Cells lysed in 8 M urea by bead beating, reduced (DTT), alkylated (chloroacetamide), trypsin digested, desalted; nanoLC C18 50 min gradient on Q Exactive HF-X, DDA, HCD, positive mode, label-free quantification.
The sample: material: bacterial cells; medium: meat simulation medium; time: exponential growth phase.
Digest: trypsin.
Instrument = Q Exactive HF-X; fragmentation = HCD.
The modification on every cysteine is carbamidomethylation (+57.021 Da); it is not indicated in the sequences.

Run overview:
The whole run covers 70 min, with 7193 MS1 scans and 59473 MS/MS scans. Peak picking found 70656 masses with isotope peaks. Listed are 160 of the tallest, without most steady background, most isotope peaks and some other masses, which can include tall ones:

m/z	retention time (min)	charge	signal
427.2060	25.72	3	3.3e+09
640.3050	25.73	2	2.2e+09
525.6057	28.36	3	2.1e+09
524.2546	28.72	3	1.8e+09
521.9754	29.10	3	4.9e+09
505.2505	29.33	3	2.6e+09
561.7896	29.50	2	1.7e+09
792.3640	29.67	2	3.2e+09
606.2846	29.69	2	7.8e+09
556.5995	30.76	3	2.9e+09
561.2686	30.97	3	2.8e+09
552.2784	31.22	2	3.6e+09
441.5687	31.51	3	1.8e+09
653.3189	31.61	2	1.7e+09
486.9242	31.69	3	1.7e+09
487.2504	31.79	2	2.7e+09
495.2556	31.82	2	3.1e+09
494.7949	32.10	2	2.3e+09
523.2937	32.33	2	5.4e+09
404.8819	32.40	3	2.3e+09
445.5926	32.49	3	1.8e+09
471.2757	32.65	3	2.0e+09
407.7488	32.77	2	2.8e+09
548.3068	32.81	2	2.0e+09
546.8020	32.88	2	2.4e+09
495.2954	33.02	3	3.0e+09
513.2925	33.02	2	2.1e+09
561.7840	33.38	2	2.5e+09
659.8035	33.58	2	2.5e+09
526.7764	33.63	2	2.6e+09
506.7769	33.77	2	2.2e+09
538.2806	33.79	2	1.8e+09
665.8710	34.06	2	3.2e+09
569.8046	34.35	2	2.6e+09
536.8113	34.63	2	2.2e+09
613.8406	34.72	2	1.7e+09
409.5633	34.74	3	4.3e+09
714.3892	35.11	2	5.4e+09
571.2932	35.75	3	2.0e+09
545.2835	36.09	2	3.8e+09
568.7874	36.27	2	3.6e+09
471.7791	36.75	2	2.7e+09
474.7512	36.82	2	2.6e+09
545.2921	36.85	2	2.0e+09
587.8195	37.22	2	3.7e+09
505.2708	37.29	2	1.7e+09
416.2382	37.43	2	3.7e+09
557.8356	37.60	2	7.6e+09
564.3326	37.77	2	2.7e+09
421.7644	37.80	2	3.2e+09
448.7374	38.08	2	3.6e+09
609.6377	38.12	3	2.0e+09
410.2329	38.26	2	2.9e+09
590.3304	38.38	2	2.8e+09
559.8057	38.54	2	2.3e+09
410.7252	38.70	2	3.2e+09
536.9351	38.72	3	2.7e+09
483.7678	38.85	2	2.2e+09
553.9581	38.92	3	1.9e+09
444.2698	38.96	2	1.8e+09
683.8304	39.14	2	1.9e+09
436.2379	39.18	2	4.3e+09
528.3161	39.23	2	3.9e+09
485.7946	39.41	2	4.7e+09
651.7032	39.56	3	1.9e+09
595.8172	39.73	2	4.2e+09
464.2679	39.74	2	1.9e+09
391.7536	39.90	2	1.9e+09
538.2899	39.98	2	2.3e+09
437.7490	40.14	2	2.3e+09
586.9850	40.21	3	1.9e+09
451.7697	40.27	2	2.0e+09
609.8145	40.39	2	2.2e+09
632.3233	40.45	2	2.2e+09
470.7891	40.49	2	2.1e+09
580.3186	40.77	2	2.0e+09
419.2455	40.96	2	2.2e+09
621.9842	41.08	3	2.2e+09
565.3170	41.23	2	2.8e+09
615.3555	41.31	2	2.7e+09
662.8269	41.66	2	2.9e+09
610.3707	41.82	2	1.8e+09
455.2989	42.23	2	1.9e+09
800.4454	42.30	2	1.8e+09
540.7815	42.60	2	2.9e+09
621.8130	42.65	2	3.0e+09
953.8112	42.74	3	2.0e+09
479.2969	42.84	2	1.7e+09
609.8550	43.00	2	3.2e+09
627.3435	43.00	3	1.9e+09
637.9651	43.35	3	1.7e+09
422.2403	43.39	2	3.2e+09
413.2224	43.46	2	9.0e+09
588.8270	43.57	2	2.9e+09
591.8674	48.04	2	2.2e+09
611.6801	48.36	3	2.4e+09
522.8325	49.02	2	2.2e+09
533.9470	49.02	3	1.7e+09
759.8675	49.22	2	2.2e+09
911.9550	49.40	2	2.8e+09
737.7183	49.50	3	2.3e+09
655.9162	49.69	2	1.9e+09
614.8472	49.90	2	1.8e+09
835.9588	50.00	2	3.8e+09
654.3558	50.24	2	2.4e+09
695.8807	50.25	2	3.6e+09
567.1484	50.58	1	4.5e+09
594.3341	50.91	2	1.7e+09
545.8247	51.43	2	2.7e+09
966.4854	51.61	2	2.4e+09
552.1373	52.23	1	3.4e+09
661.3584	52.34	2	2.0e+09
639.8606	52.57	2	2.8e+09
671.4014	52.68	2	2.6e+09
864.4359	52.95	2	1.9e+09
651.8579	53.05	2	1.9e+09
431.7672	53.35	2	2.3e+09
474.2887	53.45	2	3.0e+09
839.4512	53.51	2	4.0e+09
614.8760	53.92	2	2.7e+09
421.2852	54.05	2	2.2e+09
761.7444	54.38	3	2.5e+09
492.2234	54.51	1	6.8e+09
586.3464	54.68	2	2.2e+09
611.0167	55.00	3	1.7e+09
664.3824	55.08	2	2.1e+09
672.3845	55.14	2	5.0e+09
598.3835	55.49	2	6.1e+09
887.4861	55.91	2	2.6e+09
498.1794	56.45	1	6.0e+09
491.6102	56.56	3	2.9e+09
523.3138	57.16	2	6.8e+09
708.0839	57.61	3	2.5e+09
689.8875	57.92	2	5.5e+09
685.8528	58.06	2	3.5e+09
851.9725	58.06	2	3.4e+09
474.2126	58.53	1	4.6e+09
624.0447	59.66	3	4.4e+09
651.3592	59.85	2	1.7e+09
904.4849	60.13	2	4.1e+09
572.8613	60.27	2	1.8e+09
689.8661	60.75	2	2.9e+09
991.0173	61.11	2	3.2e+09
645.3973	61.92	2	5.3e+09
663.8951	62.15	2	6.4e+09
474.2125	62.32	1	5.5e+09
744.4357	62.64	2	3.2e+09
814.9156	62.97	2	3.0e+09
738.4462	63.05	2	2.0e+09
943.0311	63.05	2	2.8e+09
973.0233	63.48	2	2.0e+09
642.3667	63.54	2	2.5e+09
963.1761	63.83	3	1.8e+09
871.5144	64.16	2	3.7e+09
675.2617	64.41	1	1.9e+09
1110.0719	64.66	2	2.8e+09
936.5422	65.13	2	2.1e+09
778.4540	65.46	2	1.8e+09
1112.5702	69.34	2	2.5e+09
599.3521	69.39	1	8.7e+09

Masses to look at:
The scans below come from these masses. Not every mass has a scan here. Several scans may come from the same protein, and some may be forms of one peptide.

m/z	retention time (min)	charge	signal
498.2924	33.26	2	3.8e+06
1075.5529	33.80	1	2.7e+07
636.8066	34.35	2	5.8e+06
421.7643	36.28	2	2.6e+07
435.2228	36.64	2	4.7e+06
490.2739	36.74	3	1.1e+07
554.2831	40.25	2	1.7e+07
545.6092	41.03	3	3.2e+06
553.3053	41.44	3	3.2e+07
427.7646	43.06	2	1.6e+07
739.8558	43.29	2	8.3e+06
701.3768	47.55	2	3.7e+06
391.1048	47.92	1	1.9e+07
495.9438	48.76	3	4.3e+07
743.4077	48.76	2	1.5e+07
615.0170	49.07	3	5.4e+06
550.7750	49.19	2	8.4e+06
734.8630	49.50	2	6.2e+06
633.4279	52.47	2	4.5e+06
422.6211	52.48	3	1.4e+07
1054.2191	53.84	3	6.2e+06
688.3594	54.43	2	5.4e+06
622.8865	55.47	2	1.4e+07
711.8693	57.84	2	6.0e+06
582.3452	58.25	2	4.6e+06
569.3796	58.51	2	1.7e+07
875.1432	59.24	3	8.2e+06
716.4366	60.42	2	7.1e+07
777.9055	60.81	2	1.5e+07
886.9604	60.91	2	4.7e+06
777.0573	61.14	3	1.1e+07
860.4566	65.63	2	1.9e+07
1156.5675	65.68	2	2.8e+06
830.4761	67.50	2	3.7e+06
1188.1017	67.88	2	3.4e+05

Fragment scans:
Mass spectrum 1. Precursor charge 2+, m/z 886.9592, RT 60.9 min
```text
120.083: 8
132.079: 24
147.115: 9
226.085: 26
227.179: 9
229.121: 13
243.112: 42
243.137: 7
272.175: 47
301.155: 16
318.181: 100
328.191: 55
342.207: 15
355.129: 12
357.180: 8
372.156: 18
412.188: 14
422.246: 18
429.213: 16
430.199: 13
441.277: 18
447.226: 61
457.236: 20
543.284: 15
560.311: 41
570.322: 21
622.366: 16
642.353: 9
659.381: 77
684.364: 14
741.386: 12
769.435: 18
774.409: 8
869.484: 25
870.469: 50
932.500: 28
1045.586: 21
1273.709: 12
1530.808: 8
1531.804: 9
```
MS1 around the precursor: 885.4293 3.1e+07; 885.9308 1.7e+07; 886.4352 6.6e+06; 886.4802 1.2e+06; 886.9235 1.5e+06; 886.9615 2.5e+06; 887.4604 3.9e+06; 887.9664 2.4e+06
Ranked matches: {"NQEQDILYFSLFQK": "99%"}
Peaks accounted for: 120.083 imm F | 147.115 y(1) | 226.085 b(2)-NH3 | 243.112 b(2) | 342.207 DIL internal | 355.129 b(3)-NH3 | 357.180 QDI internal | 372.156 b(3) | 422.246 y(3) | 622.366 y(5) | 769.435 y(6) | 932.500 y(7) | 1045.586 y(8) | 1273.709 y(10) | 1530.808 y(12) | 1531.804 y(12) 13C

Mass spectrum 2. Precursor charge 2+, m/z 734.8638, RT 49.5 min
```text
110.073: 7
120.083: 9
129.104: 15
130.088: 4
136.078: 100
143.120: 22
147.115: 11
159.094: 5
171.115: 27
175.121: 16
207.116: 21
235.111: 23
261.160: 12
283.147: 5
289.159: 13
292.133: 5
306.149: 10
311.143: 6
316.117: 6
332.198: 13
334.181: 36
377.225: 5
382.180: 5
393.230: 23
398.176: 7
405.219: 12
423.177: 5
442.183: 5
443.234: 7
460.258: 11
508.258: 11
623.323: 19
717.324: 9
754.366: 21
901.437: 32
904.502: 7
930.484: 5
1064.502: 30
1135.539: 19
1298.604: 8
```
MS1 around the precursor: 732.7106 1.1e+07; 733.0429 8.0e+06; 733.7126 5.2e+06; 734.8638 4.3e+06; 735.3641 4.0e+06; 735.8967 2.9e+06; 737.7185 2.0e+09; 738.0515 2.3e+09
Ranked matches: {"VAYAYFMYQANK": "99%"}
Peaks accounted for: 120.083 imm F | 129.104 y(1)-H2O | 130.088 y(1)-NH3 | 136.078 imm Y | 143.120 a(2) | 147.115 y(1) | 171.115 b(2) | 207.116 AY-CO internal | 235.111 AY internal | 261.160 y(2) | 283.147 YF-CO internal | 292.133 YQ internal | 306.149 AYA internal | 311.143 YF internal | 332.198 y(3) | 334.181 b(3) | 377.225 a(4) | 382.180 AYF internal | 398.176 YAY internal | 405.219 b(4) | 423.177 MYQ internal | 442.183 YFM internal | 443.234 y(4)-NH3 | 460.258 y(4) | 623.323 y(5) | 754.366 y(6) | 901.437 y(7) | 1064.502 y(8) | 1135.539 y(9) | 1298.604 y(10)

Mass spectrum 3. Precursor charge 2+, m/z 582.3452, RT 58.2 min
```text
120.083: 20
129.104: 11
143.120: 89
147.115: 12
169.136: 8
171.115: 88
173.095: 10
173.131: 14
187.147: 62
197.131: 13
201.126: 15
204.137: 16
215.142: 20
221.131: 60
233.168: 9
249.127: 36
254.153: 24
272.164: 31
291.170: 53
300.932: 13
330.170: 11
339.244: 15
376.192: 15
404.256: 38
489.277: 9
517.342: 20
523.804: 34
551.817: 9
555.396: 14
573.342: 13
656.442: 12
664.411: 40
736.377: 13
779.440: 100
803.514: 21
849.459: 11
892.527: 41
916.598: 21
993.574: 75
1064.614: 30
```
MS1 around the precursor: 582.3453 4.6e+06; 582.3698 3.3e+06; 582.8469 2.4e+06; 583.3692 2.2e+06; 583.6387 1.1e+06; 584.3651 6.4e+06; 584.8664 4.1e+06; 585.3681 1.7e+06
Ranked matches: {"VATLDFLLSGK": "99%"}
Peaks accounted for: 120.083 imm F | 129.104 y(1)-H2O | 143.120 a(2) | 147.115 y(1) | 171.115 b(2) | 173.095 AT internal | 173.131 LS-CO internal | 187.147 TL-CO internal | 197.131 TL-H2O internal | 201.126 LS internal | 204.137 y(2) | 215.142 TL internal | 254.153 b(3)-H2O | 272.164 b(3) | 291.170 y(3) | 330.170 TLD internal | 376.192 LDF internal | 404.256 y(4) | 489.277 LDFL internal | 517.342 y(5) | 523.804 y(10)-H2O++ | 573.342 precursor-H2O++ | 664.411 y(6) | 779.440 y(7) | 892.527 y(8) | 993.574 y(9) | 1064.614 y(10)
Likely co-fragmented peptide: TFIFTPVIVK (2+, m/z 582.87): 249.127 b(2) | 555.396 y(5) | 656.442 y(6) | 803.514 y(7) | 916.598 y(8)

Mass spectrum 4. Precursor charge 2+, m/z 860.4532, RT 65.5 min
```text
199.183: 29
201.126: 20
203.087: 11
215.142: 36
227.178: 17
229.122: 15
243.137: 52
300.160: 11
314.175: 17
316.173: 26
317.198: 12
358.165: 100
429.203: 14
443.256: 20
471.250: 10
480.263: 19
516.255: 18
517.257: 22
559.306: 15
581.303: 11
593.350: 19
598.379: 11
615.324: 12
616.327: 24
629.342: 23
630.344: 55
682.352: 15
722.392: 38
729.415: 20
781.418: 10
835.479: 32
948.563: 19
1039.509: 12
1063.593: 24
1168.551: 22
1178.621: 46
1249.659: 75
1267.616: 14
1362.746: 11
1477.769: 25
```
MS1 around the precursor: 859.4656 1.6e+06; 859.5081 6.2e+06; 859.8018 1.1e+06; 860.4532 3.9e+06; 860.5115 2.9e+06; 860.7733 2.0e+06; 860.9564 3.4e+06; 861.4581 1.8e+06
Ranked matches: {"IEDIADDLIELYAAR": "99%"}
Peaks accounted for: 199.183 LI-CO internal | 201.126 DI-CO internal | 215.142 a(2) | 227.178 LI internal | 229.122 DI internal | 243.137 b(2) | 300.160 DIA internal | 317.198 y(3) | 358.165 b(3) | 429.203 EDIA internal | 443.256 a(4) | 471.250 b(4) | 480.263 y(4) | 581.303 y(10)-NH3++ | 593.350 y(5) | 616.327 y(11)-H2O++ | 722.392 y(6) | 835.479 y(7) | 948.563 y(8) | 1063.593 y(9) | 1178.621 y(10) | 1249.659 y(11) | 1362.746 y(12) | 1477.769 y(13)

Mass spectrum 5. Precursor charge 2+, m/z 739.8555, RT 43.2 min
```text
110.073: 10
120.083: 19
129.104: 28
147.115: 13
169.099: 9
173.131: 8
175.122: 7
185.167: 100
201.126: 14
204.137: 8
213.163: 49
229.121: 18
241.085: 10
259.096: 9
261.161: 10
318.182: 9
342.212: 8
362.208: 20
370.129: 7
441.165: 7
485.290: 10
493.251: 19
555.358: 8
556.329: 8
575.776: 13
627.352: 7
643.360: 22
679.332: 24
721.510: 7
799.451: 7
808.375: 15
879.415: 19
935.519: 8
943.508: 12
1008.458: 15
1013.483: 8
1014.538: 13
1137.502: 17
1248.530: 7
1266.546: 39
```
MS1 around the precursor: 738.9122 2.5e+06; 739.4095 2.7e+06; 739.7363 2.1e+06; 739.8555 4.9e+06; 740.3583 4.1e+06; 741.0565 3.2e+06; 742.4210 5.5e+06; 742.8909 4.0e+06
Ranked matches: {"LVEEEAEWMTNK": "99%"}
Peaks accounted for: 129.104 y(1)-H2O | 147.115 y(1) | 185.167 a(2) | 201.126 VE-CO internal | 213.163 b(2) | 229.121 VE internal | 241.085 EE-H2O internal | 259.096 EE internal | 261.161 y(2) | 362.208 y(3) | 493.251 y(4) | 679.332 y(5) | 808.375 y(6) | 879.415 y(7) | 1008.458 y(8) | 1137.502 y(9) | 1248.530 y(10)-H2O | 1266.546 y(10)
Likely co-fragmented peptide: FGGGNILM[Oxidation]KPAVAGSGVSAGGPVR (3+, m/z 739.07): 175.122 y(1) | 485.290 y(5) | 556.329 y(6) | 643.360 y(7) | 799.451 y(9) | 943.508 y(11)

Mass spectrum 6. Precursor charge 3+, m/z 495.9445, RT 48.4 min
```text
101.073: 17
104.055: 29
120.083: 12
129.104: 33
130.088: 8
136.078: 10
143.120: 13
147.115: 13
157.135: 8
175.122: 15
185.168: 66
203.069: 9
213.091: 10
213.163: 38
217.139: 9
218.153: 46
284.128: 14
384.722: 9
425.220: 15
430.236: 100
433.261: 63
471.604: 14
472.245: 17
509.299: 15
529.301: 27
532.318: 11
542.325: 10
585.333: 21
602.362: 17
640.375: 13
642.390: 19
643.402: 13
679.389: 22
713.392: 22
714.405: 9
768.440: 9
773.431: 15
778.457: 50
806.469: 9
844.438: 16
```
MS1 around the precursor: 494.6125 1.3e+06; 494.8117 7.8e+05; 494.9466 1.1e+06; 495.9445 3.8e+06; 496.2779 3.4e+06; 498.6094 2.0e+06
Ranked matches: {"KVDELQMLVPDAK": "99%"}
Peaks accounted for: 101.073 imm Q | 104.055 imm M | 129.104 y(1)-H2O | 130.088 y(1)-NH3 | 147.115 y(1) | 218.153 y(2) | 284.128 PDA internal | 430.236 y(4) | 472.245 b(4) | 529.301 y(5) | 585.333 b(5) | 642.390 y(6) | 713.392 b(6) | 773.431 y(7) | 844.438 b(7)

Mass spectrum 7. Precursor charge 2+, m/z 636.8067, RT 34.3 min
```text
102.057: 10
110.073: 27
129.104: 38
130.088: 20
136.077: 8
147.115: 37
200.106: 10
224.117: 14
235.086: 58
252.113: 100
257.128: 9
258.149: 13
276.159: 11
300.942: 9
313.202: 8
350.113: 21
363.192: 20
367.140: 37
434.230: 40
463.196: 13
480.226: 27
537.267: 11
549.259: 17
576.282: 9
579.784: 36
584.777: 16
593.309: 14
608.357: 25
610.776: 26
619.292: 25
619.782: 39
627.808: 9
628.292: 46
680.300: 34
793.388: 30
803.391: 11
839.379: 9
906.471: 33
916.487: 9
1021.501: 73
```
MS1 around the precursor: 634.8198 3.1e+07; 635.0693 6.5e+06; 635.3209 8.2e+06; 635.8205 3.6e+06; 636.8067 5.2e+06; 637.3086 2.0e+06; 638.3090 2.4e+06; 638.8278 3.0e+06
Ranked matches: {"NHDLIMDASEK": "99%"}
Peaks accounted for: 102.057 imm E | 110.073 imm H | 129.104 y(1)-H2O | 130.088 y(1)-NH3 | 147.115 y(1) | 224.117 a(2) | 235.086 b(2)-NH3 | 252.113 b(2) | 258.149 y(2)-H2O | 276.159 y(2) | 350.113 b(3)-NH3 | 363.192 y(3) | 367.140 b(3) | 434.230 y(4) | 463.196 b(4)-NH3 | 480.226 b(4) | 549.259 y(5) | 576.282 b(5)-NH3 | 579.784 y(10)++ | 593.309 b(5) | 628.292 precursor-NH3++ | 680.300 y(6) | 793.388 y(7) | 839.379 b(7) | 906.471 y(8) | 1021.501 y(9)

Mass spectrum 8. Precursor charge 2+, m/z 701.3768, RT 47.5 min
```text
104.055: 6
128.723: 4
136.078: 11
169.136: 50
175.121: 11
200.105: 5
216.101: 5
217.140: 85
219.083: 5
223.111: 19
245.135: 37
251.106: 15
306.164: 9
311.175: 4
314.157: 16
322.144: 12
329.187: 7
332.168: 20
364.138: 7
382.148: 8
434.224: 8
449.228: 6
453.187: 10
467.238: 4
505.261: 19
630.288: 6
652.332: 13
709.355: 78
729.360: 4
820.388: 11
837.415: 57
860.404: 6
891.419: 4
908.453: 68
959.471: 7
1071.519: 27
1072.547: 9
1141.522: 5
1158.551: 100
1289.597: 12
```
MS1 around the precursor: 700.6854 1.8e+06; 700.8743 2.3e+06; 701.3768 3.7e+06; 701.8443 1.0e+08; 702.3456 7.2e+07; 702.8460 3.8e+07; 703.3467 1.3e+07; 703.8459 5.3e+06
Ranked matches: {"NTIIVMVPDNER isolated at M+1": "85%"}
Peaks accounted for: 104.055 imm M | 175.121 y(1) | 216.101 b(2) | 311.175 b(3)-H2O | 329.187 b(3) | 630.288 y(5) | 729.360 y(6) | 860.404 y(7) | 959.471 y(8) | 1072.547 y(9)

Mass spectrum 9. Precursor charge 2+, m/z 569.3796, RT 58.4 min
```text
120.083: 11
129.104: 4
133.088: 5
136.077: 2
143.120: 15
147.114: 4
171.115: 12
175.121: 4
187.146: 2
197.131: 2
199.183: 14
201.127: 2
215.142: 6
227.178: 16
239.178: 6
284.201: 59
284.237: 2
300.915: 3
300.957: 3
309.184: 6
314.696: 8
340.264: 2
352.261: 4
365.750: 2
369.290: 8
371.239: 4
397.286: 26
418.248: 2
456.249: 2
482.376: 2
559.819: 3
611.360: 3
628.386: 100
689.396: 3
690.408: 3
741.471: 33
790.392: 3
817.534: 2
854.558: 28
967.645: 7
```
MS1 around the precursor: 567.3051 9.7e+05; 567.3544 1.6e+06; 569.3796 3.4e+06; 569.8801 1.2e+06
Ranked matches: {"GIIIIPLSGVR": "99%"}
Peaks accounted for: 143.120 a(2) | 171.115 b(2) | 175.121 y(1) | 199.183 II-CO internal | 201.127 LS internal | 227.178 II internal | 284.201 b(3) | 314.696 y(6)++ | 340.264 III internal | 369.290 a(4) | 371.239 y(7)++ | 397.286 b(4) | 418.248 y(4) | 611.360 y(6)-NH3 | 628.386 y(6) | 741.471 y(7) | 854.558 y(8) | 967.645 y(9)

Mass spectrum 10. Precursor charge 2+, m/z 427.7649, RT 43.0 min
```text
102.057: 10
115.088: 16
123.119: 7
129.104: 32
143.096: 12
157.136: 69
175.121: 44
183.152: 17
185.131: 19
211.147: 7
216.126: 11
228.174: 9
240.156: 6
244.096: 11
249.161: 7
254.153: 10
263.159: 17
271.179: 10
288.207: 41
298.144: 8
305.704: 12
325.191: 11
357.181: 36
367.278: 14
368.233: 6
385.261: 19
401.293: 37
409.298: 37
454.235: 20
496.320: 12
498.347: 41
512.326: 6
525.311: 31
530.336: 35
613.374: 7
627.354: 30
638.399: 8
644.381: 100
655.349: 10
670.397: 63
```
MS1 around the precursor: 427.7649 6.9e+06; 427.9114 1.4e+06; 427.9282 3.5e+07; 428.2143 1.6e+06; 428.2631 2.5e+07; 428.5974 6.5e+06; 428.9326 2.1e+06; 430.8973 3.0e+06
Ranked matches: {"ALGDIPLR": "99%"}
Peaks accounted for: 157.136 a(2) | 175.121 y(1) | 185.131 b(2) | 271.179 y(2)-NH3 | 288.207 y(2) | 357.181 b(4) | 368.233 y(3)-NH3 | 385.261 y(3) | 498.347 y(4) | 613.374 y(5) | 670.397 y(6)

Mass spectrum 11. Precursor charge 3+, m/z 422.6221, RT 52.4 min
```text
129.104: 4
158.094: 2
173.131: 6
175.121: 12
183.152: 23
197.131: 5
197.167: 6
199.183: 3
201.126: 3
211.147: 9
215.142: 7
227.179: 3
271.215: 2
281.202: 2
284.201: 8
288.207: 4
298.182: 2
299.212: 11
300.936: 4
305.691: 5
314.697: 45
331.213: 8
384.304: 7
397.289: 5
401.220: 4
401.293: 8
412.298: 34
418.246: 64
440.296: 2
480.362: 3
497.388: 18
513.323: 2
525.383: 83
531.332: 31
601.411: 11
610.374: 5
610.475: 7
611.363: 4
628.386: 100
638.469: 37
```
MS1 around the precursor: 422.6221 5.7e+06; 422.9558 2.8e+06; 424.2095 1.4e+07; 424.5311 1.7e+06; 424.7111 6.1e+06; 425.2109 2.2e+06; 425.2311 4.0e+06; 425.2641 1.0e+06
Relative to scan 9, the neutral mass is about 128.10 Da heavier. Recurring here: scan 9's y(1), y(4), y(6) and y(6)++. Moved by the same mass: that scan's b(2) to 299.212 (b(3) here), b(3) to 412.298 (b(4) here), b(4) to 525.383 (b(5) here).
Ranked matches: {"KGIIIIPLSGVR": "99%"}
Peaks accounted for: 158.094 y(1)-NH3 | 173.131 LS-CO internal | 175.121 y(1) | 183.152 IP-CO internal | 199.183 II-CO internal | 201.126 LS internal | 211.147 IP internal | 227.179 II internal | 271.215 a(3) | 281.202 b(3)-H2O | 284.201 GII internal | 298.182 PLS internal | 299.212 b(3) | 305.691 y(6)-H2O++ | 314.697 y(6)++ | 331.213 y(3) | 384.304 a(4) | 397.289 GIII internal | 401.220 y(4)-NH3 | 412.298 b(4) | 418.246 y(4) | 497.388 a(5) | 513.323 y(5)-H2O | 525.383 b(5) | 531.332 y(5) | 610.374 y(6)-H2O | 610.475 a(6) | 611.363 y(6)-NH3 | 628.386 y(6) | 638.469 b(6)

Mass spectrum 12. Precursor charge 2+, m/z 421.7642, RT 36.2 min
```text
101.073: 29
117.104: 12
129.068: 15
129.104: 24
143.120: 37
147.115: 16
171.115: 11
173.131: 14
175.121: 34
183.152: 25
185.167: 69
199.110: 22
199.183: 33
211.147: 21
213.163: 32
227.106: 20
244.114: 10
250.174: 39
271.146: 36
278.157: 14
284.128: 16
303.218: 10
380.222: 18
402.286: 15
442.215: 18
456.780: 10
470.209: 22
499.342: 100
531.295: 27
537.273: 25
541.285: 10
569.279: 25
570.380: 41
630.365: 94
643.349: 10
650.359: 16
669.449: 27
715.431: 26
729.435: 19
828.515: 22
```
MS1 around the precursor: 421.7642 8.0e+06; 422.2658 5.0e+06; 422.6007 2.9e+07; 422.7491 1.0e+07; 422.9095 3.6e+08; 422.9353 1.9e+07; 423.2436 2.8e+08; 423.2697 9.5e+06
Ranked matches: {"IVVLNER": "95%"}
Peaks accounted for: 175.121 y(1) | 185.167 a(2) | 213.163 b(2) | 531.295 y(4) | 630.365 y(5) | 729.435 y(6)

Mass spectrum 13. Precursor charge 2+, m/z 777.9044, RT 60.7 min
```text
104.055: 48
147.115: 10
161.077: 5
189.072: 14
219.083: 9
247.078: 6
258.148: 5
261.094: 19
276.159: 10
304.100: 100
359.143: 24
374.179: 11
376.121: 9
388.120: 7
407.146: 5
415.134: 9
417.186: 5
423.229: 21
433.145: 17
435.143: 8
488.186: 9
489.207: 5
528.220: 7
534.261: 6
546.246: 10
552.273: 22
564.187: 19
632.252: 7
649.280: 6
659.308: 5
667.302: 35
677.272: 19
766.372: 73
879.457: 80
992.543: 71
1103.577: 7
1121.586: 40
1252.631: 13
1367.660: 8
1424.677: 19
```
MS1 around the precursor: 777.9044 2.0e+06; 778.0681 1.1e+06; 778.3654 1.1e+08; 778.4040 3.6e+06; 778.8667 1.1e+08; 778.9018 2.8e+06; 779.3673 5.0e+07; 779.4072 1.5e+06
Ranked matches: {"SMQQFFGQMPLLK": "60%"}
Peaks accounted for: 104.055 imm M | 147.115 y(1) | 219.083 b(2)

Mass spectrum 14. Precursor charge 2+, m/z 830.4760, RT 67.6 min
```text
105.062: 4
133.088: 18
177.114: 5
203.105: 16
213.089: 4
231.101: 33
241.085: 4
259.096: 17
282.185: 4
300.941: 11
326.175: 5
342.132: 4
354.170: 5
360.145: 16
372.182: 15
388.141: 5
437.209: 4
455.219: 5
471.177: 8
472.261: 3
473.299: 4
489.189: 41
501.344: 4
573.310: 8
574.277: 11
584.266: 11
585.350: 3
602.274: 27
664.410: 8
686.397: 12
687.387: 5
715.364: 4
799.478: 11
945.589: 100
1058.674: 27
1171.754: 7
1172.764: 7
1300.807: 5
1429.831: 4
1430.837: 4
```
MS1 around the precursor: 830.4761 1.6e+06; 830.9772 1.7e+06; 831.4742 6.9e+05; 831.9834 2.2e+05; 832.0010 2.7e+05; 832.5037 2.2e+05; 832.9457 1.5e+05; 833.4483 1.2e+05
Ranked matches: {"TEEEIIPAIYQLLK": "99%"}
Peaks accounted for: 203.105 a(2) | 213.089 b(2)-H2O | 231.101 b(2) | 241.085 EE-H2O internal | 259.096 EE internal | 282.185 IPA internal | 342.132 b(3)-H2O | 354.170 EEI-H2O internal | 360.145 b(3) | 372.182 EEI internal | 388.141 EEE internal | 471.177 b(4)-H2O | 473.299 y(8)++ | 489.189 b(4) | 501.344 y(4) | 573.310 PAIYQ internal | 574.277 a(5) | 584.266 b(5)-H2O | 602.274 b(5) | 664.410 y(5) | 686.397 PAIYQL internal | 715.364 b(6) | 945.589 y(8) | 1058.674 y(9) | 1171.754 y(10) | 1172.764 y(10) 13C | 1300.807 y(11) | 1429.831 y(12) | 1430.837 y(12) 13C

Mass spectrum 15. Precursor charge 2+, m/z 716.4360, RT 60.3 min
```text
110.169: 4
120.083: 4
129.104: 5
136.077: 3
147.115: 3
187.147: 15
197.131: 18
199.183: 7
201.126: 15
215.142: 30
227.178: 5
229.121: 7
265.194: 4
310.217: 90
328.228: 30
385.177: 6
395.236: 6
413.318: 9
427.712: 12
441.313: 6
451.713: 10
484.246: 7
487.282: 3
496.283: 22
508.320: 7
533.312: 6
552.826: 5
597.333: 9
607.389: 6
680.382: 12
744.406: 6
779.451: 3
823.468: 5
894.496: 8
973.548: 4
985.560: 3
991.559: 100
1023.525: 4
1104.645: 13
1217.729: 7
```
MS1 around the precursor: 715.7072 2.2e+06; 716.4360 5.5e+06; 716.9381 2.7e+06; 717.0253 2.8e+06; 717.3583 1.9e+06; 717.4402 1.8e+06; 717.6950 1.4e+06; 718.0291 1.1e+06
Ranked matches: {"ITILPATDVLFTK": "99%"}
Peaks accounted for: 120.083 imm F | 129.104 y(1)-H2O | 147.115 y(1) | 187.147 a(2) | 197.131 b(2)-H2O | 199.183 IL-CO internal | 215.142 b(2) | 227.178 IL internal | 310.217 b(3)-H2O | 328.228 b(3) | 385.177 PATD internal | 395.236 y(3) | 413.318 a(4) | 441.313 b(4) | 484.246 PATDV internal | 487.282 y(9)-H2O++ | 496.283 y(9)++ | 508.320 y(4) | 552.826 y(10)++ | 597.333 PATDVL internal | 607.389 y(5) | 823.468 y(7) | 973.548 y(9)-H2O | 991.559 y(9) | 1104.645 y(10) | 1217.729 y(11)

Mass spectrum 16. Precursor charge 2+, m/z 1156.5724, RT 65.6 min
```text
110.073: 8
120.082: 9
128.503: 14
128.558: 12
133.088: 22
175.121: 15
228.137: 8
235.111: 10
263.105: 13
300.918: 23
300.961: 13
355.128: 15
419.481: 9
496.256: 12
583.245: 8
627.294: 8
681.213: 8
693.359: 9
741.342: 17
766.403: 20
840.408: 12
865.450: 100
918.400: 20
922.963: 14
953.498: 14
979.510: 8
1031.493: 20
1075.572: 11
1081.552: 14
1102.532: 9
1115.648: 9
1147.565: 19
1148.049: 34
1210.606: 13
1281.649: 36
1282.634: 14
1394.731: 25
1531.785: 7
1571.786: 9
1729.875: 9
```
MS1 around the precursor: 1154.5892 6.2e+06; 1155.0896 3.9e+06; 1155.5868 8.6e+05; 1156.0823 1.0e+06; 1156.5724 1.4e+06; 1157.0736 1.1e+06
Ranked matches: {"[Gln->pyro-Glu]-QGGELDPTHLAEQLVNMGYTR": "99%"}
Peaks accounted for: 110.073 imm H | 175.121 y(1) | 355.128 b(4) | 496.256 y(4) | 583.245 b(6) | 627.294 y(5) | 741.342 y(6) | 766.403 y(13)++ | 840.408 y(7) | 865.450 y(15)++ | 918.400 b(9) | 922.963 y(16)++ | 953.498 y(8) | 979.510 y(17)++ | 1031.493 b(10) | 1081.552 y(9) | 1102.532 b(11) | 1147.565 precursor-H2O++ | 1148.049 precursor-NH3++ | 1210.606 y(10) | 1281.649 y(11) | 1394.731 y(12) | 1531.785 y(13) | 1571.786 b(15) | 1729.875 y(15)

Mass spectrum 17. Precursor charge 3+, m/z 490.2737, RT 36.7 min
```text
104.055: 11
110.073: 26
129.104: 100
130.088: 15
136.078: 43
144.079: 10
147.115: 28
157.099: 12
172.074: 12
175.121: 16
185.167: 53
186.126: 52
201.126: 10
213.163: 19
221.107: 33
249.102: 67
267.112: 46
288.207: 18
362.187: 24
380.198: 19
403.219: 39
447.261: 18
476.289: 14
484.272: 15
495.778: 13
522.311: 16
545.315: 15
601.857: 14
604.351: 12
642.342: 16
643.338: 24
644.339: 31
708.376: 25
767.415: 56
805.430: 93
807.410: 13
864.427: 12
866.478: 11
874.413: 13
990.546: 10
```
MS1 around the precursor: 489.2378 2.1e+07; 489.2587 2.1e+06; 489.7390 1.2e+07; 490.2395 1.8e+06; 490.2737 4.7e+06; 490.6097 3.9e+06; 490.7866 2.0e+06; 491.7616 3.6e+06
Ranked matches: {"EHLVGKPGEFSIR": "99%"}
Peaks accounted for: 110.073 imm H | 129.104 VG-CO internal | 157.099 VG internal | 175.121 y(1) | 185.167 LV-CO internal | 186.126 GK internal | 201.126 SI internal | 213.163 LV internal | 249.102 b(2)-H2O | 267.112 b(2) | 288.207 y(2) | 362.187 b(3)-H2O | 380.198 b(3) | 403.219 y(7)++ | 447.261 y(12)+++ | 484.272 precursor-H2O+++ | 495.778 y(9)++ | 522.311 y(4) | 545.315 y(10)++ | 601.857 y(11)++ | 708.376 y(6) | 805.430 y(7) | 990.546 y(9)

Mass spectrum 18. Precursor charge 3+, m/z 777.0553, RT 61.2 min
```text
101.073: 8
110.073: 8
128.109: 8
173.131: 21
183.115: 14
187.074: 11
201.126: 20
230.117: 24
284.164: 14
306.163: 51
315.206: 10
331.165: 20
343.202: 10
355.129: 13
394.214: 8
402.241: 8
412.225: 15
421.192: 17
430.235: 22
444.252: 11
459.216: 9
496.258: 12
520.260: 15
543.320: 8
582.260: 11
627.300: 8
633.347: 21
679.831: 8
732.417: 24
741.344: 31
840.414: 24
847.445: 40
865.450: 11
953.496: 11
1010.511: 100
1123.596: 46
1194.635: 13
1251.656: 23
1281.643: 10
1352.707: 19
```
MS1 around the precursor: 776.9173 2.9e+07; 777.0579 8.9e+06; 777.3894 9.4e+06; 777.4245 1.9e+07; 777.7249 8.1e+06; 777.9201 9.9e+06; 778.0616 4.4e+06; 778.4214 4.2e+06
Compared with scan 16, this peptide measures about 17.01 Da heavier. The peaks in common include that scan's y(4), y(5), y(6), y(7), y(8), y(11) and y(15)++.
Ranked matches: {"QGGELDPTHLAEQLVNMGYTR": "90%"}
Peaks accounted for: 101.073 a(1) | 110.073 imm H | 355.129 b(4)-NH3 | 459.216 b(9)-H2O++ | 496.258 y(4) | 582.260 b(6)-H2O | 627.300 y(5) | 679.831 b(13)-H2O++ | 741.344 y(6) | 840.414 y(7) | 865.450 y(15)++ | 953.496 y(8) | 1281.643 y(11)
Likely co-fragmented peptide: VTTGAIYDVLVDMR (2+, m/z 776.92): 201.126 b(2) | 306.163 y(2) | 421.192 y(3) | 430.235 b(5) | 520.260 y(4) | 543.320 b(6) | 633.347 y(5) | 732.417 y(6) | 847.445 y(7) | 1010.511 y(8) | 1123.596 y(9) | 1194.635 y(10) | 1251.656 y(11) | 1352.707 y(12)

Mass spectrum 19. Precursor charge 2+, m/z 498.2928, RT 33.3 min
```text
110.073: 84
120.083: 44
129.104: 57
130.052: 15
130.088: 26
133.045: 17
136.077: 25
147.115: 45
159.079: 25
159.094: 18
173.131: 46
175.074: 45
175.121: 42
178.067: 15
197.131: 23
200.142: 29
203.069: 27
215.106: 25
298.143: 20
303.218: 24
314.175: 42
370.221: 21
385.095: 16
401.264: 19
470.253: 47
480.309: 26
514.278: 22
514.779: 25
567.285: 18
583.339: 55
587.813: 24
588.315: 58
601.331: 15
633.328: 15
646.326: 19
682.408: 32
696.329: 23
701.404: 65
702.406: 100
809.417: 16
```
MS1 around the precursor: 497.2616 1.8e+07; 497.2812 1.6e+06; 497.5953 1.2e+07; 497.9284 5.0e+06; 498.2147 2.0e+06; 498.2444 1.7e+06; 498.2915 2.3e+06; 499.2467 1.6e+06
Ranked matches: {"VDVVIGTHR": "99%"}
Peaks accounted for: 110.073 imm H | 175.121 y(1) | 215.106 b(2) | 314.175 b(3) | 470.253 y(4) | 583.339 y(5) | 682.408 y(6)

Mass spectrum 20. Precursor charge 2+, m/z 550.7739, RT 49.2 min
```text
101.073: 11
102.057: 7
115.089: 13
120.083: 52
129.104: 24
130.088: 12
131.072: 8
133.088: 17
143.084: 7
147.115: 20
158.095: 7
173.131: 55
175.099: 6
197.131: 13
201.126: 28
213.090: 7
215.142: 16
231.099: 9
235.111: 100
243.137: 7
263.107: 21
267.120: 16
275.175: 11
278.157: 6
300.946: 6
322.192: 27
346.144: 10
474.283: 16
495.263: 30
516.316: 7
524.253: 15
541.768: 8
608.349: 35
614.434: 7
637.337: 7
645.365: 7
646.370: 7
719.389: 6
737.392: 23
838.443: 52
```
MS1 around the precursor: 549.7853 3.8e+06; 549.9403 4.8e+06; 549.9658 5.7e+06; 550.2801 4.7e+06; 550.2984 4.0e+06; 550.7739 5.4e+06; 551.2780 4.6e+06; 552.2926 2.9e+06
Ranked matches: {"DFTELGSGFK": "99%"}
Peaks accounted for: 102.057 imm E | 120.083 imm F | 129.104 y(1)-H2O | 130.088 y(1)-NH3 | 147.115 y(1) | 213.090 TE-H2O internal | 215.142 EL-CO internal | 231.099 TE internal | 235.111 a(2) | 243.137 EL internal | 263.107 b(2) | 346.144 b(3)-H2O | 495.263 y(5) | 541.768 precursor-H2O++ | 608.349 y(6) | 719.389 y(7)-H2O | 737.392 y(7) | 838.443 y(8)

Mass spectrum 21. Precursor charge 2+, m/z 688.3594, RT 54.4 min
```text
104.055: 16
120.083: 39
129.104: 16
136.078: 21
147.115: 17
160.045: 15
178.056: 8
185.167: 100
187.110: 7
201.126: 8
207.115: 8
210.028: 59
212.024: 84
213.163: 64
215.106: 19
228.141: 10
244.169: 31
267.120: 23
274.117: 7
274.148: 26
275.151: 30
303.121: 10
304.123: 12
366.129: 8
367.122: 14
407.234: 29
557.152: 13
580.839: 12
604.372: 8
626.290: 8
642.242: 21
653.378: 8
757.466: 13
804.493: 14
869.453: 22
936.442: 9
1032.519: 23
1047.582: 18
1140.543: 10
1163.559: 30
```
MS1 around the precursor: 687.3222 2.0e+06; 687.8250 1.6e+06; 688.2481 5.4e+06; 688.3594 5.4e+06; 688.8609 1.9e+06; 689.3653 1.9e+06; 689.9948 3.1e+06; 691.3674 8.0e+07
Ranked matches: {"LVMYTDFVYPK": "99%"}
Peaks accounted for: 104.055 imm M | 120.083 imm F | 129.104 y(1)-H2O | 136.078 imm Y | 147.115 y(1) | 185.167 a(2) | 213.163 b(2) | 244.169 y(2) | 407.234 y(3) | 653.378 y(5) | 869.453 y(7) | 1032.519 y(8) | 1163.559 y(9)

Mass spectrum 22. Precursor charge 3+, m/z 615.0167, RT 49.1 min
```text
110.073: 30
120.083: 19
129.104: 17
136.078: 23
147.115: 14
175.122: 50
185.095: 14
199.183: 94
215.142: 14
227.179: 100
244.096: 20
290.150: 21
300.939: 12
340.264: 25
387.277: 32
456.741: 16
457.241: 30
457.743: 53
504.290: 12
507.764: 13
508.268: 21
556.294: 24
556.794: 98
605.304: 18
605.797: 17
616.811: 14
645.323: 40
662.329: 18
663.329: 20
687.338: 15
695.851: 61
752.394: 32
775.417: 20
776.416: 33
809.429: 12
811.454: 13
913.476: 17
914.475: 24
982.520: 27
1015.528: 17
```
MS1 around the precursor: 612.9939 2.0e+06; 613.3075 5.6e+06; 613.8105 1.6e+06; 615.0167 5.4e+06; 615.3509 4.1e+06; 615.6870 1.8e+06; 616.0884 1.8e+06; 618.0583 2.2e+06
Ranked matches: {"ILILTGSYGNGHLEVTR": "99%"}
Peaks accounted for: 110.073 imm H | 136.078 imm Y | 175.122 y(1) | 199.183 a(2) | 215.142 LT internal | 227.179 b(2) | 340.264 b(3) | 504.290 y(4) | 616.811 y(11)++ | 645.323 y(12)++ | 687.338 y(13)-NH3++ | 695.851 y(13)++ | 752.394 y(14)++ | 811.454 y(7) | 982.520 y(9)

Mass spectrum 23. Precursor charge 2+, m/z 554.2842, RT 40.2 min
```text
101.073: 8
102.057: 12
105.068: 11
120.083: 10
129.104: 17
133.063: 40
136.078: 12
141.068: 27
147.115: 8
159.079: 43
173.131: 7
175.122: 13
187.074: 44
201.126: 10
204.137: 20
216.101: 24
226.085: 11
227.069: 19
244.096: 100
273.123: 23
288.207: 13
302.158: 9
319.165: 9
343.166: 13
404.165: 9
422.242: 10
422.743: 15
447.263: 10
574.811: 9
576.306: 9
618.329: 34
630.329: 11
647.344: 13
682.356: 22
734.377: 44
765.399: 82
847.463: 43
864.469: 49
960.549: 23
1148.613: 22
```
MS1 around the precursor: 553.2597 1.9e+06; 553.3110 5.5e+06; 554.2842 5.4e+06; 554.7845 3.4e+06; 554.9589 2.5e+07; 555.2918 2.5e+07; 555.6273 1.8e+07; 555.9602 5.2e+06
Ranked matches: {"DQVFSNELR": "99%"}
Peaks accounted for: 101.073 imm Q | 102.057 imm E | 120.083 imm F | 175.122 y(1) | 216.101 a(2) | 226.085 b(2)-H2O | 227.069 b(2)-NH3 | 244.096 b(2) | 288.207 y(2) | 343.166 b(3) | 618.329 y(5) | 765.399 y(6) | 864.469 y(7)
Likely co-fragmented peptide: GEISQGMILSAEKDGK (3+, m/z 554.96): 147.115 y(1) | 187.074 b(2) | 204.137 y(2) | 319.165 y(3) | 447.263 y(4) | 576.306 y(5) | 647.344 y(6) | 734.377 y(7) | 847.463 y(8) | 960.549 y(9) | 1148.613 y(11)

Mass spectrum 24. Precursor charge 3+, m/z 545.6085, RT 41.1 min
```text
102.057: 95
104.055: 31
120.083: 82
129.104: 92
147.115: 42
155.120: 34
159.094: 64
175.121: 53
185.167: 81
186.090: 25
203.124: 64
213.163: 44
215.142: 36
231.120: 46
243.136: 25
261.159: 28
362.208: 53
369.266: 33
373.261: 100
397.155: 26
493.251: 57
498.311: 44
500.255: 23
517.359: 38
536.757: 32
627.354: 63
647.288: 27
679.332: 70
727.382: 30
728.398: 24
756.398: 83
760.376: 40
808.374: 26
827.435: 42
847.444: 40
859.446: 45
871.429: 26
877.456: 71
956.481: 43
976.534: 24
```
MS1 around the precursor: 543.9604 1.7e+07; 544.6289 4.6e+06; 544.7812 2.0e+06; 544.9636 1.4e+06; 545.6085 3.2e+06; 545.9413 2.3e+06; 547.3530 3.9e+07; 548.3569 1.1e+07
Compared with scan 5, the neutral mass is about 156.11 Da heavier. The peaks in common include scan 5's y(1), y(2), y(3), y(4), y(5) and y(6). Moved by the same mass: scan 5's b(2) to 369.266 (b(3) here).
Ranked matches: {"RLVEEEAEWMTNK": "99%"}
Peaks accounted for: 102.057 imm E | 104.055 imm M | 129.104 y(1)-H2O | 147.115 y(1) | 159.094 imm W | 261.159 y(2) | 362.208 y(3) | 369.266 b(3) | 493.251 y(4) | 498.311 b(4) | 627.354 b(5) | 679.332 y(5) | 756.398 b(6) | 808.374 y(6) | 827.435 b(7) | 956.481 b(8)

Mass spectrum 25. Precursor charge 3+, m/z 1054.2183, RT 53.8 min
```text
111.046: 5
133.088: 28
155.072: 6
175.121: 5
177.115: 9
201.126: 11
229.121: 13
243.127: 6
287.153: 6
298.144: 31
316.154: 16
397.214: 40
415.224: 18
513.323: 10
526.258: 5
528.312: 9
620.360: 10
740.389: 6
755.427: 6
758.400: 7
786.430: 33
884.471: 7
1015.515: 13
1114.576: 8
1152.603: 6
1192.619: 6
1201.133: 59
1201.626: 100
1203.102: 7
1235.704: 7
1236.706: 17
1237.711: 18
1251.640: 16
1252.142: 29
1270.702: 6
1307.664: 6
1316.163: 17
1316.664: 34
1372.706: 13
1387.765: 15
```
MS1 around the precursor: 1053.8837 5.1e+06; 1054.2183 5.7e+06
Ranked matches: {"DLSVIETPPANRYPVQTYVMEQNPGAIR isolated at M+2": "90%"}
Peaks accounted for: 175.121 y(1) | 201.126 a(2) | 229.121 b(2) | 298.144 b(3)-H2O | 316.154 b(3) | 397.214 b(4)-H2O | 415.224 b(4) | 513.323 y(5) | 528.312 b(5) | 740.389 b(7)-H2O | 755.427 y(7) | 758.400 b(7) | 884.471 y(8) | 1015.515 y(9) | 1114.576 y(10) | 1152.603 y(20)++ | 1192.619 y(21)-NH3++ | 1201.133 y(21)++ | 1201.626 y(21)++ 13C | 1251.640 y(22)++ | 1252.142 y(22)++ 13C | 1307.664 y(23)-NH3++ | 1316.163 y(23)++ | 1316.664 y(23)++ 13C | 1372.706 y(24)++

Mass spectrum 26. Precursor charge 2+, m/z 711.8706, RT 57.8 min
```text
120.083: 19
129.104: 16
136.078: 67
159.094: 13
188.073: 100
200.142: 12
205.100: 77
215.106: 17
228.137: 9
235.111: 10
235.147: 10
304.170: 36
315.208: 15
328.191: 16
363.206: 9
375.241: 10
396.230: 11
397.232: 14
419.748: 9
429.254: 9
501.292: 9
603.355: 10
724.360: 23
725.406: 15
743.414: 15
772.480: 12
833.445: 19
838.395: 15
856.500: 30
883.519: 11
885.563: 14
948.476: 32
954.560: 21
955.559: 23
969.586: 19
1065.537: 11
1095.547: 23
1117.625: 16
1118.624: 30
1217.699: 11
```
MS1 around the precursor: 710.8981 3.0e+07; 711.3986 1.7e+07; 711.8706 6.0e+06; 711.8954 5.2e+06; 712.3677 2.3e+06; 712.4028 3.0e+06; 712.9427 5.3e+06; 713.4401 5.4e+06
Ranked matches: {"VDLFDTEIDSLR": "99%"}
Peaks accounted for: 120.083 imm F | 215.106 b(2) | 328.191 b(3) | 375.241 y(3) | 603.355 y(5) | 833.445 y(7) | 948.476 y(8) | 1095.547 y(9)

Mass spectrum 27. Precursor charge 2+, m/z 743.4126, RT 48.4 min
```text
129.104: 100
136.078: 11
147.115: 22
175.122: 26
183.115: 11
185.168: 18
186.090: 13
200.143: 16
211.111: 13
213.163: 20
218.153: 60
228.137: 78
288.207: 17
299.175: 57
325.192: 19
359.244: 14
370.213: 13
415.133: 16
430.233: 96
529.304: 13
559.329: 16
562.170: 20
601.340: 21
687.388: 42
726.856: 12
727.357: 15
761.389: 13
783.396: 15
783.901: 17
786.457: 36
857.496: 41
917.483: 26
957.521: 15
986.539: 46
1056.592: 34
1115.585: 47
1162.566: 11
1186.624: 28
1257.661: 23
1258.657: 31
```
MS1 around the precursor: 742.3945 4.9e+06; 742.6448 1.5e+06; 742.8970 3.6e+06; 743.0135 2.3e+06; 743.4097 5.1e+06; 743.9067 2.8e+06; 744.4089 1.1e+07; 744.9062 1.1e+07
The same neutral mass as scan 6, in a different charge state and at about the same time. The peaks in common include that scan's y(1), y(2), y(4) and y(5).
Ranked matches: {"KVDELQMLVPDAK": "90%"}
Peaks accounted for: 129.104 y(1)-H2O | 147.115 y(1) | 200.143 y(2)-H2O | 218.153 y(2) | 325.192 b(3)-H2O | 430.233 y(4) | 529.304 y(5) | 957.521 b(8) | 1056.592 b(9) | 1258.657 y(11)
Likely co-fragmented peptide: LNAAEEAVQEAAIR (2+, m/z 742.90): 175.122 y(1) | 228.137 b(2) | 288.207 y(2) | 299.175 b(3) | 359.244 y(3) | 370.213 b(4) | 559.329 y(5) | 687.388 y(6) | 786.457 y(7) | 857.496 y(8) | 986.539 y(9) | 1115.585 y(10) | 1186.624 y(11) | 1257.661 y(12)

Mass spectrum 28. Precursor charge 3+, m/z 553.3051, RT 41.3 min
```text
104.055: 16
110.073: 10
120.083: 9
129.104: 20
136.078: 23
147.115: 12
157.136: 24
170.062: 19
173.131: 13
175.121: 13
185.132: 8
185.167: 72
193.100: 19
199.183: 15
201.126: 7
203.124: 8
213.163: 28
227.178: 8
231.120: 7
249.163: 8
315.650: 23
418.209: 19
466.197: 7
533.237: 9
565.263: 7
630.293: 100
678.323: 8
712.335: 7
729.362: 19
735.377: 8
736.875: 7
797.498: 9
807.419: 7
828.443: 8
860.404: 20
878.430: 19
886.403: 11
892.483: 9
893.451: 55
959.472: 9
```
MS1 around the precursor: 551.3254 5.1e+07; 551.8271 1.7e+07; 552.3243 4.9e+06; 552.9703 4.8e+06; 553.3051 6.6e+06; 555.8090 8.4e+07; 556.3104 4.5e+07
Ranked matches: {"QKNTIIVMVPDNER isolated at M+1": "99%"}
Peaks accounted for: 104.055 imm M | 120.083 b(2)-H2O++ | 175.121 y(1) | 315.650 y(5)++ | 418.209 y(3) | 533.237 y(4) | 630.293 y(5) | 712.335 y(6)-NH3 | 729.362 y(6) | 797.498 b(7) | 860.404 y(7) | 959.472 y(8)

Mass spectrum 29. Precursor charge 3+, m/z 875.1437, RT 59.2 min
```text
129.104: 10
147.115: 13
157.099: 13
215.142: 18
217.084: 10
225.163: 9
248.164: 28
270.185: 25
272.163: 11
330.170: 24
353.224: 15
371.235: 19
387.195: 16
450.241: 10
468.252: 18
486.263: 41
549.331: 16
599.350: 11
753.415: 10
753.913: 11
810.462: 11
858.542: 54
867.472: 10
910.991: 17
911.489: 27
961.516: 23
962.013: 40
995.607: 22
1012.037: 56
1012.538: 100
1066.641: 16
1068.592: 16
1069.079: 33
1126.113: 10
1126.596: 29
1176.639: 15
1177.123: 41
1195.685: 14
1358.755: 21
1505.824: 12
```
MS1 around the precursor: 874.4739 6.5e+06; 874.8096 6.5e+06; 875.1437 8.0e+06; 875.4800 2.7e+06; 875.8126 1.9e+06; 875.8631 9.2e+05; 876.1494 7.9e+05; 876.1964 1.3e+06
Ranked matches: {"VGITDITTSDLFYEAHPIVTTVTK isolated at M+2": "99%"}
Peaks accounted for: 129.104 a(2) | 147.115 y(1) | 157.099 b(2) | 215.142 IT internal | 217.084 TD internal | 248.164 y(2) | 270.185 b(3) | 272.163 GIT internal | 330.170 ITD internal | 353.224 b(4)-H2O | 371.235 b(4) | 387.195 GITD internal | 468.252 b(5)-H2O | 486.263 b(5) | 549.331 y(5) | 599.350 b(6) | 753.415 y(13)++ | 753.913 y(13)++ 13C | 858.542 y(8) | 867.472 y(15)++ | 910.991 y(16)++ | 911.489 y(16)++ 13C | 961.516 y(17)++ | 962.013 y(17)++ 13C | 995.607 y(9) | 1012.037 y(18)++ | 1012.538 y(18)++ 13C | 1066.641 y(10) | 1195.685 y(11) | 1358.755 y(12) | 1505.824 y(13)

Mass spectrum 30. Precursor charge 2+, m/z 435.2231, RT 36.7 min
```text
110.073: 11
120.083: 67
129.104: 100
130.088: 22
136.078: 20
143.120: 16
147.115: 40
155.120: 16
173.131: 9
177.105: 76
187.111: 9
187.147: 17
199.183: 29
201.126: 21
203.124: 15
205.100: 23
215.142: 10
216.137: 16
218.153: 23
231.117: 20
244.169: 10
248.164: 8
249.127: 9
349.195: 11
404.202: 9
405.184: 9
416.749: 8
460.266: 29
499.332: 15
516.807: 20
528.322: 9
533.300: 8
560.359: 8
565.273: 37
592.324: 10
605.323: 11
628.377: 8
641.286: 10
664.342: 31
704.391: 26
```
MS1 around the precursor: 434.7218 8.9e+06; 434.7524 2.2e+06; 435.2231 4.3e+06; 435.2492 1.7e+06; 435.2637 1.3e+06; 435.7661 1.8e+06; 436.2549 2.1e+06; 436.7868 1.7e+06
Ranked matches: {"GFVSEMAK isolated at M+1": "99%"}
Peaks accounted for: 120.083 imm F | 129.104 y(1)-H2O | 130.088 y(1)-NH3 | 147.115 y(1) | 177.105 a(2) | 187.111 VS internal | 201.126 y(2)-NH3 | 205.100 b(2) | 218.153 y(2) | 349.195 y(3) | 565.273 y(5) | 664.342 y(6)

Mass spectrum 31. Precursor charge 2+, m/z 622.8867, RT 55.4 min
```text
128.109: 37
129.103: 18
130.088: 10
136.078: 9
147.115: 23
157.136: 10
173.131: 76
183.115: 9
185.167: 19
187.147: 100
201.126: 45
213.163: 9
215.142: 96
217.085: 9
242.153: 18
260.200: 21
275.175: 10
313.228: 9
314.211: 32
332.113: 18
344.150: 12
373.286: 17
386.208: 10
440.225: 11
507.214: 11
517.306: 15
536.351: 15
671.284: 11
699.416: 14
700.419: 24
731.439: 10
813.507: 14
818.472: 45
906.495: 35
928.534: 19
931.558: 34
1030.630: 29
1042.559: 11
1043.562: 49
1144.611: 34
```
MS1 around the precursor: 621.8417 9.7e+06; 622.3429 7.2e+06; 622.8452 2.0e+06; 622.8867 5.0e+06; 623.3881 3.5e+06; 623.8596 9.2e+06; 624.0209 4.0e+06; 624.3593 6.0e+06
Ranked matches: {"TLVISTILEQK": "99%"}
Peaks accounted for: 129.103 y(1)-H2O | 130.088 y(1)-NH3 | 147.115 y(1) | 185.167 LV-CO internal | 187.147 a(2) | 213.163 LV internal | 215.142 b(2) | 275.175 y(2) | 314.211 b(3) | 386.208 y(3)-H2O | 517.306 y(4) | 731.439 y(6) | 818.472 y(7) | 931.558 y(8) | 1030.630 y(9)
Likely co-fragmented peptide: VTDDIYYLLK (2+, m/z 621.84): 201.126 b(2) | 260.200 y(2) | 373.286 y(3) | 536.351 y(4) | 699.416 y(5) | 1042.559 y(8)

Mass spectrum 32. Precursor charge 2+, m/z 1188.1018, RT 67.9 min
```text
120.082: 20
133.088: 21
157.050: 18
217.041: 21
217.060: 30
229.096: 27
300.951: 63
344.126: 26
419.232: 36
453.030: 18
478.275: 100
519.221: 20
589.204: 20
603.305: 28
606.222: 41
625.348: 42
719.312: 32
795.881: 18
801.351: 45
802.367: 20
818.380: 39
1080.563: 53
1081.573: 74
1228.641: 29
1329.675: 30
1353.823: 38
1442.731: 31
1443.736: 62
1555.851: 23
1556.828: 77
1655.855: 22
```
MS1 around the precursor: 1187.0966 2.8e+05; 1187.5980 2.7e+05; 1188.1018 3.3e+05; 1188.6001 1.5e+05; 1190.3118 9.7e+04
Ranked matches: {"NNDFDLVIN[Deamidated]TFPMQVFPAYK isolated at M+1": "50%", "NNDFDLVINTFPMQVFPAYK isolated at M+2": "25%", "NNDFDLVINTFPMQ[Deamidated]VFPAYK isolated at M+1": "10%"}
A deamidated peptide is hard to tell from a heavier isotope of the unmodified one.
Peaks accounted for under the best match: 120.082 imm F | 229.096 b(2) | 344.126 b(3) | 478.275 y(4) | 589.204 b(5)-NH3 | 603.305 PMQVF internal | 606.222 b(5) | 625.348 y(5) | 719.312 b(6) | 801.351 b(7)-NH3 | 818.380 b(7) | 1080.563 y(9) | 1081.573 y(9) 13C | 1443.736 y(12) | 1556.828 y(13) | 1655.855 y(14)

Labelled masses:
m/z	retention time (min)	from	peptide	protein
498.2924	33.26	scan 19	VDVVIGTHR	mfd
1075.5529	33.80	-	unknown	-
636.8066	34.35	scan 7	NHDLIMDASEK	mfd
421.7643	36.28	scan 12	IVVLNER	mfd
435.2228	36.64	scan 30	GFVSEMAK isolated at M+1	Diacylglycerol glucosyltransferase (A0A5F0MDF2)
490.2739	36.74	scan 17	EHLVGKPGEFSIR	mfd
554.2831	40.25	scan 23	DQVFSNELR	mfd
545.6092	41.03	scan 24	RLVEEEAEWMTNK	mfd
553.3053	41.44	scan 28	QKNTIIVMVPDNER isolated at M+1	mfd
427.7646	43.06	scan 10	ALGDIPLR	mfd
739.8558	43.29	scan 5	LVEEEAEWMTNK	mfd
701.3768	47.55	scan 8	NTIIVMVPDNER isolated at M+1	mfd
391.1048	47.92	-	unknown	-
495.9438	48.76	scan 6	KVDELQMLVPDAK	mfd
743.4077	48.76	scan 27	KVDELQMLVPDAK	mfd
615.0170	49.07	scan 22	ILILTGSYGNGHLEVTR	Diacylglycerol glucosyltransferase (A0A5F0MDF2)
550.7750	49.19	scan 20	DFTELGSGFK	mfd
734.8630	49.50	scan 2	VAYAYFMYQANK	mfd
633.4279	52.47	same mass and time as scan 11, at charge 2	KGIIIIPLSGVR	mfd
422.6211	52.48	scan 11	KGIIIIPLSGVR	mfd
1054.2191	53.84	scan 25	DLSVIETPPANRYPVQTYVMEQNPGAIR isolated at M+2	mfd
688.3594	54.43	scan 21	LVMYTDFVYPK	mfd
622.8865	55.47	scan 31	TLVISTILEQK	mfd
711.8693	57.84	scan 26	VDLFDTEIDSLR	mfd
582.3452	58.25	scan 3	VATLDFLLSGK	mfd
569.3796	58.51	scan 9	GIIIIPLSGVR	mfd
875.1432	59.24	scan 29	VGITDITTSDLFYEAHPIVTTVTK isolated at M+2	Diacylglycerol glucosyltransferase (A0A5F0MDF2)
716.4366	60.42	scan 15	ITILPATDVLFTK	mfd
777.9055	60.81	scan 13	SMQQFFGQMPLLK (uncertain)	mfd, if the peptide is right
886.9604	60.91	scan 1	NQEQDILYFSLFQK	mfd
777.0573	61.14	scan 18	QGGELDPTHLAEQLVNMGYTR	mfd
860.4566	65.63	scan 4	IEDIADDLIELYAAR	mfd
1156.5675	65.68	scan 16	[Gln->pyro-Glu]-QGGELDPTHLAEQLVNMGYTR	mfd
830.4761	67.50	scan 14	TEEEIIPAIYQLLK	Diacylglycerol glucosyltransferase (A0A5F0MDF2)
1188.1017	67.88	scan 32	NNDFDLVIN[Deamidated]TFPMQVFPAYK isolated at M+1 (uncertain)	Diacylglycerol glucosyltransferase (A0A5F0MDF2)

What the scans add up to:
- Scans 1, 2, 3, 4, 5, 6, 7, 8, 9, 10, 11, 12, 15, 16, 17, 18, 19, 20, 21, 23, 24, 25, 26, 27, 28 and 31: 24 peptides of Transcription-repair-coupling factor (mfd, A0AAW8R9C1). These scans cover residues 38-48, 103-125, 143-176, 193-204, 220-232, 249-259, 282-292, 320-332, 341-349, 354-367, 405-418, 464-470, 582-596, 725-733, 793-820, 846-858, 930-941, 956-965 and 1122-1129 of its 1177 residues. Scan 13 may belong here too.
- Scans 14, 22, 29, 30 and 32: 5 peptides of Diacylglycerol glucosyltransferase (CKN69_12855, A0A5F0MDF2). These scans cover residues 11-27, 36-59, 107-126, 264-271 and 326-339 of its 380 residues.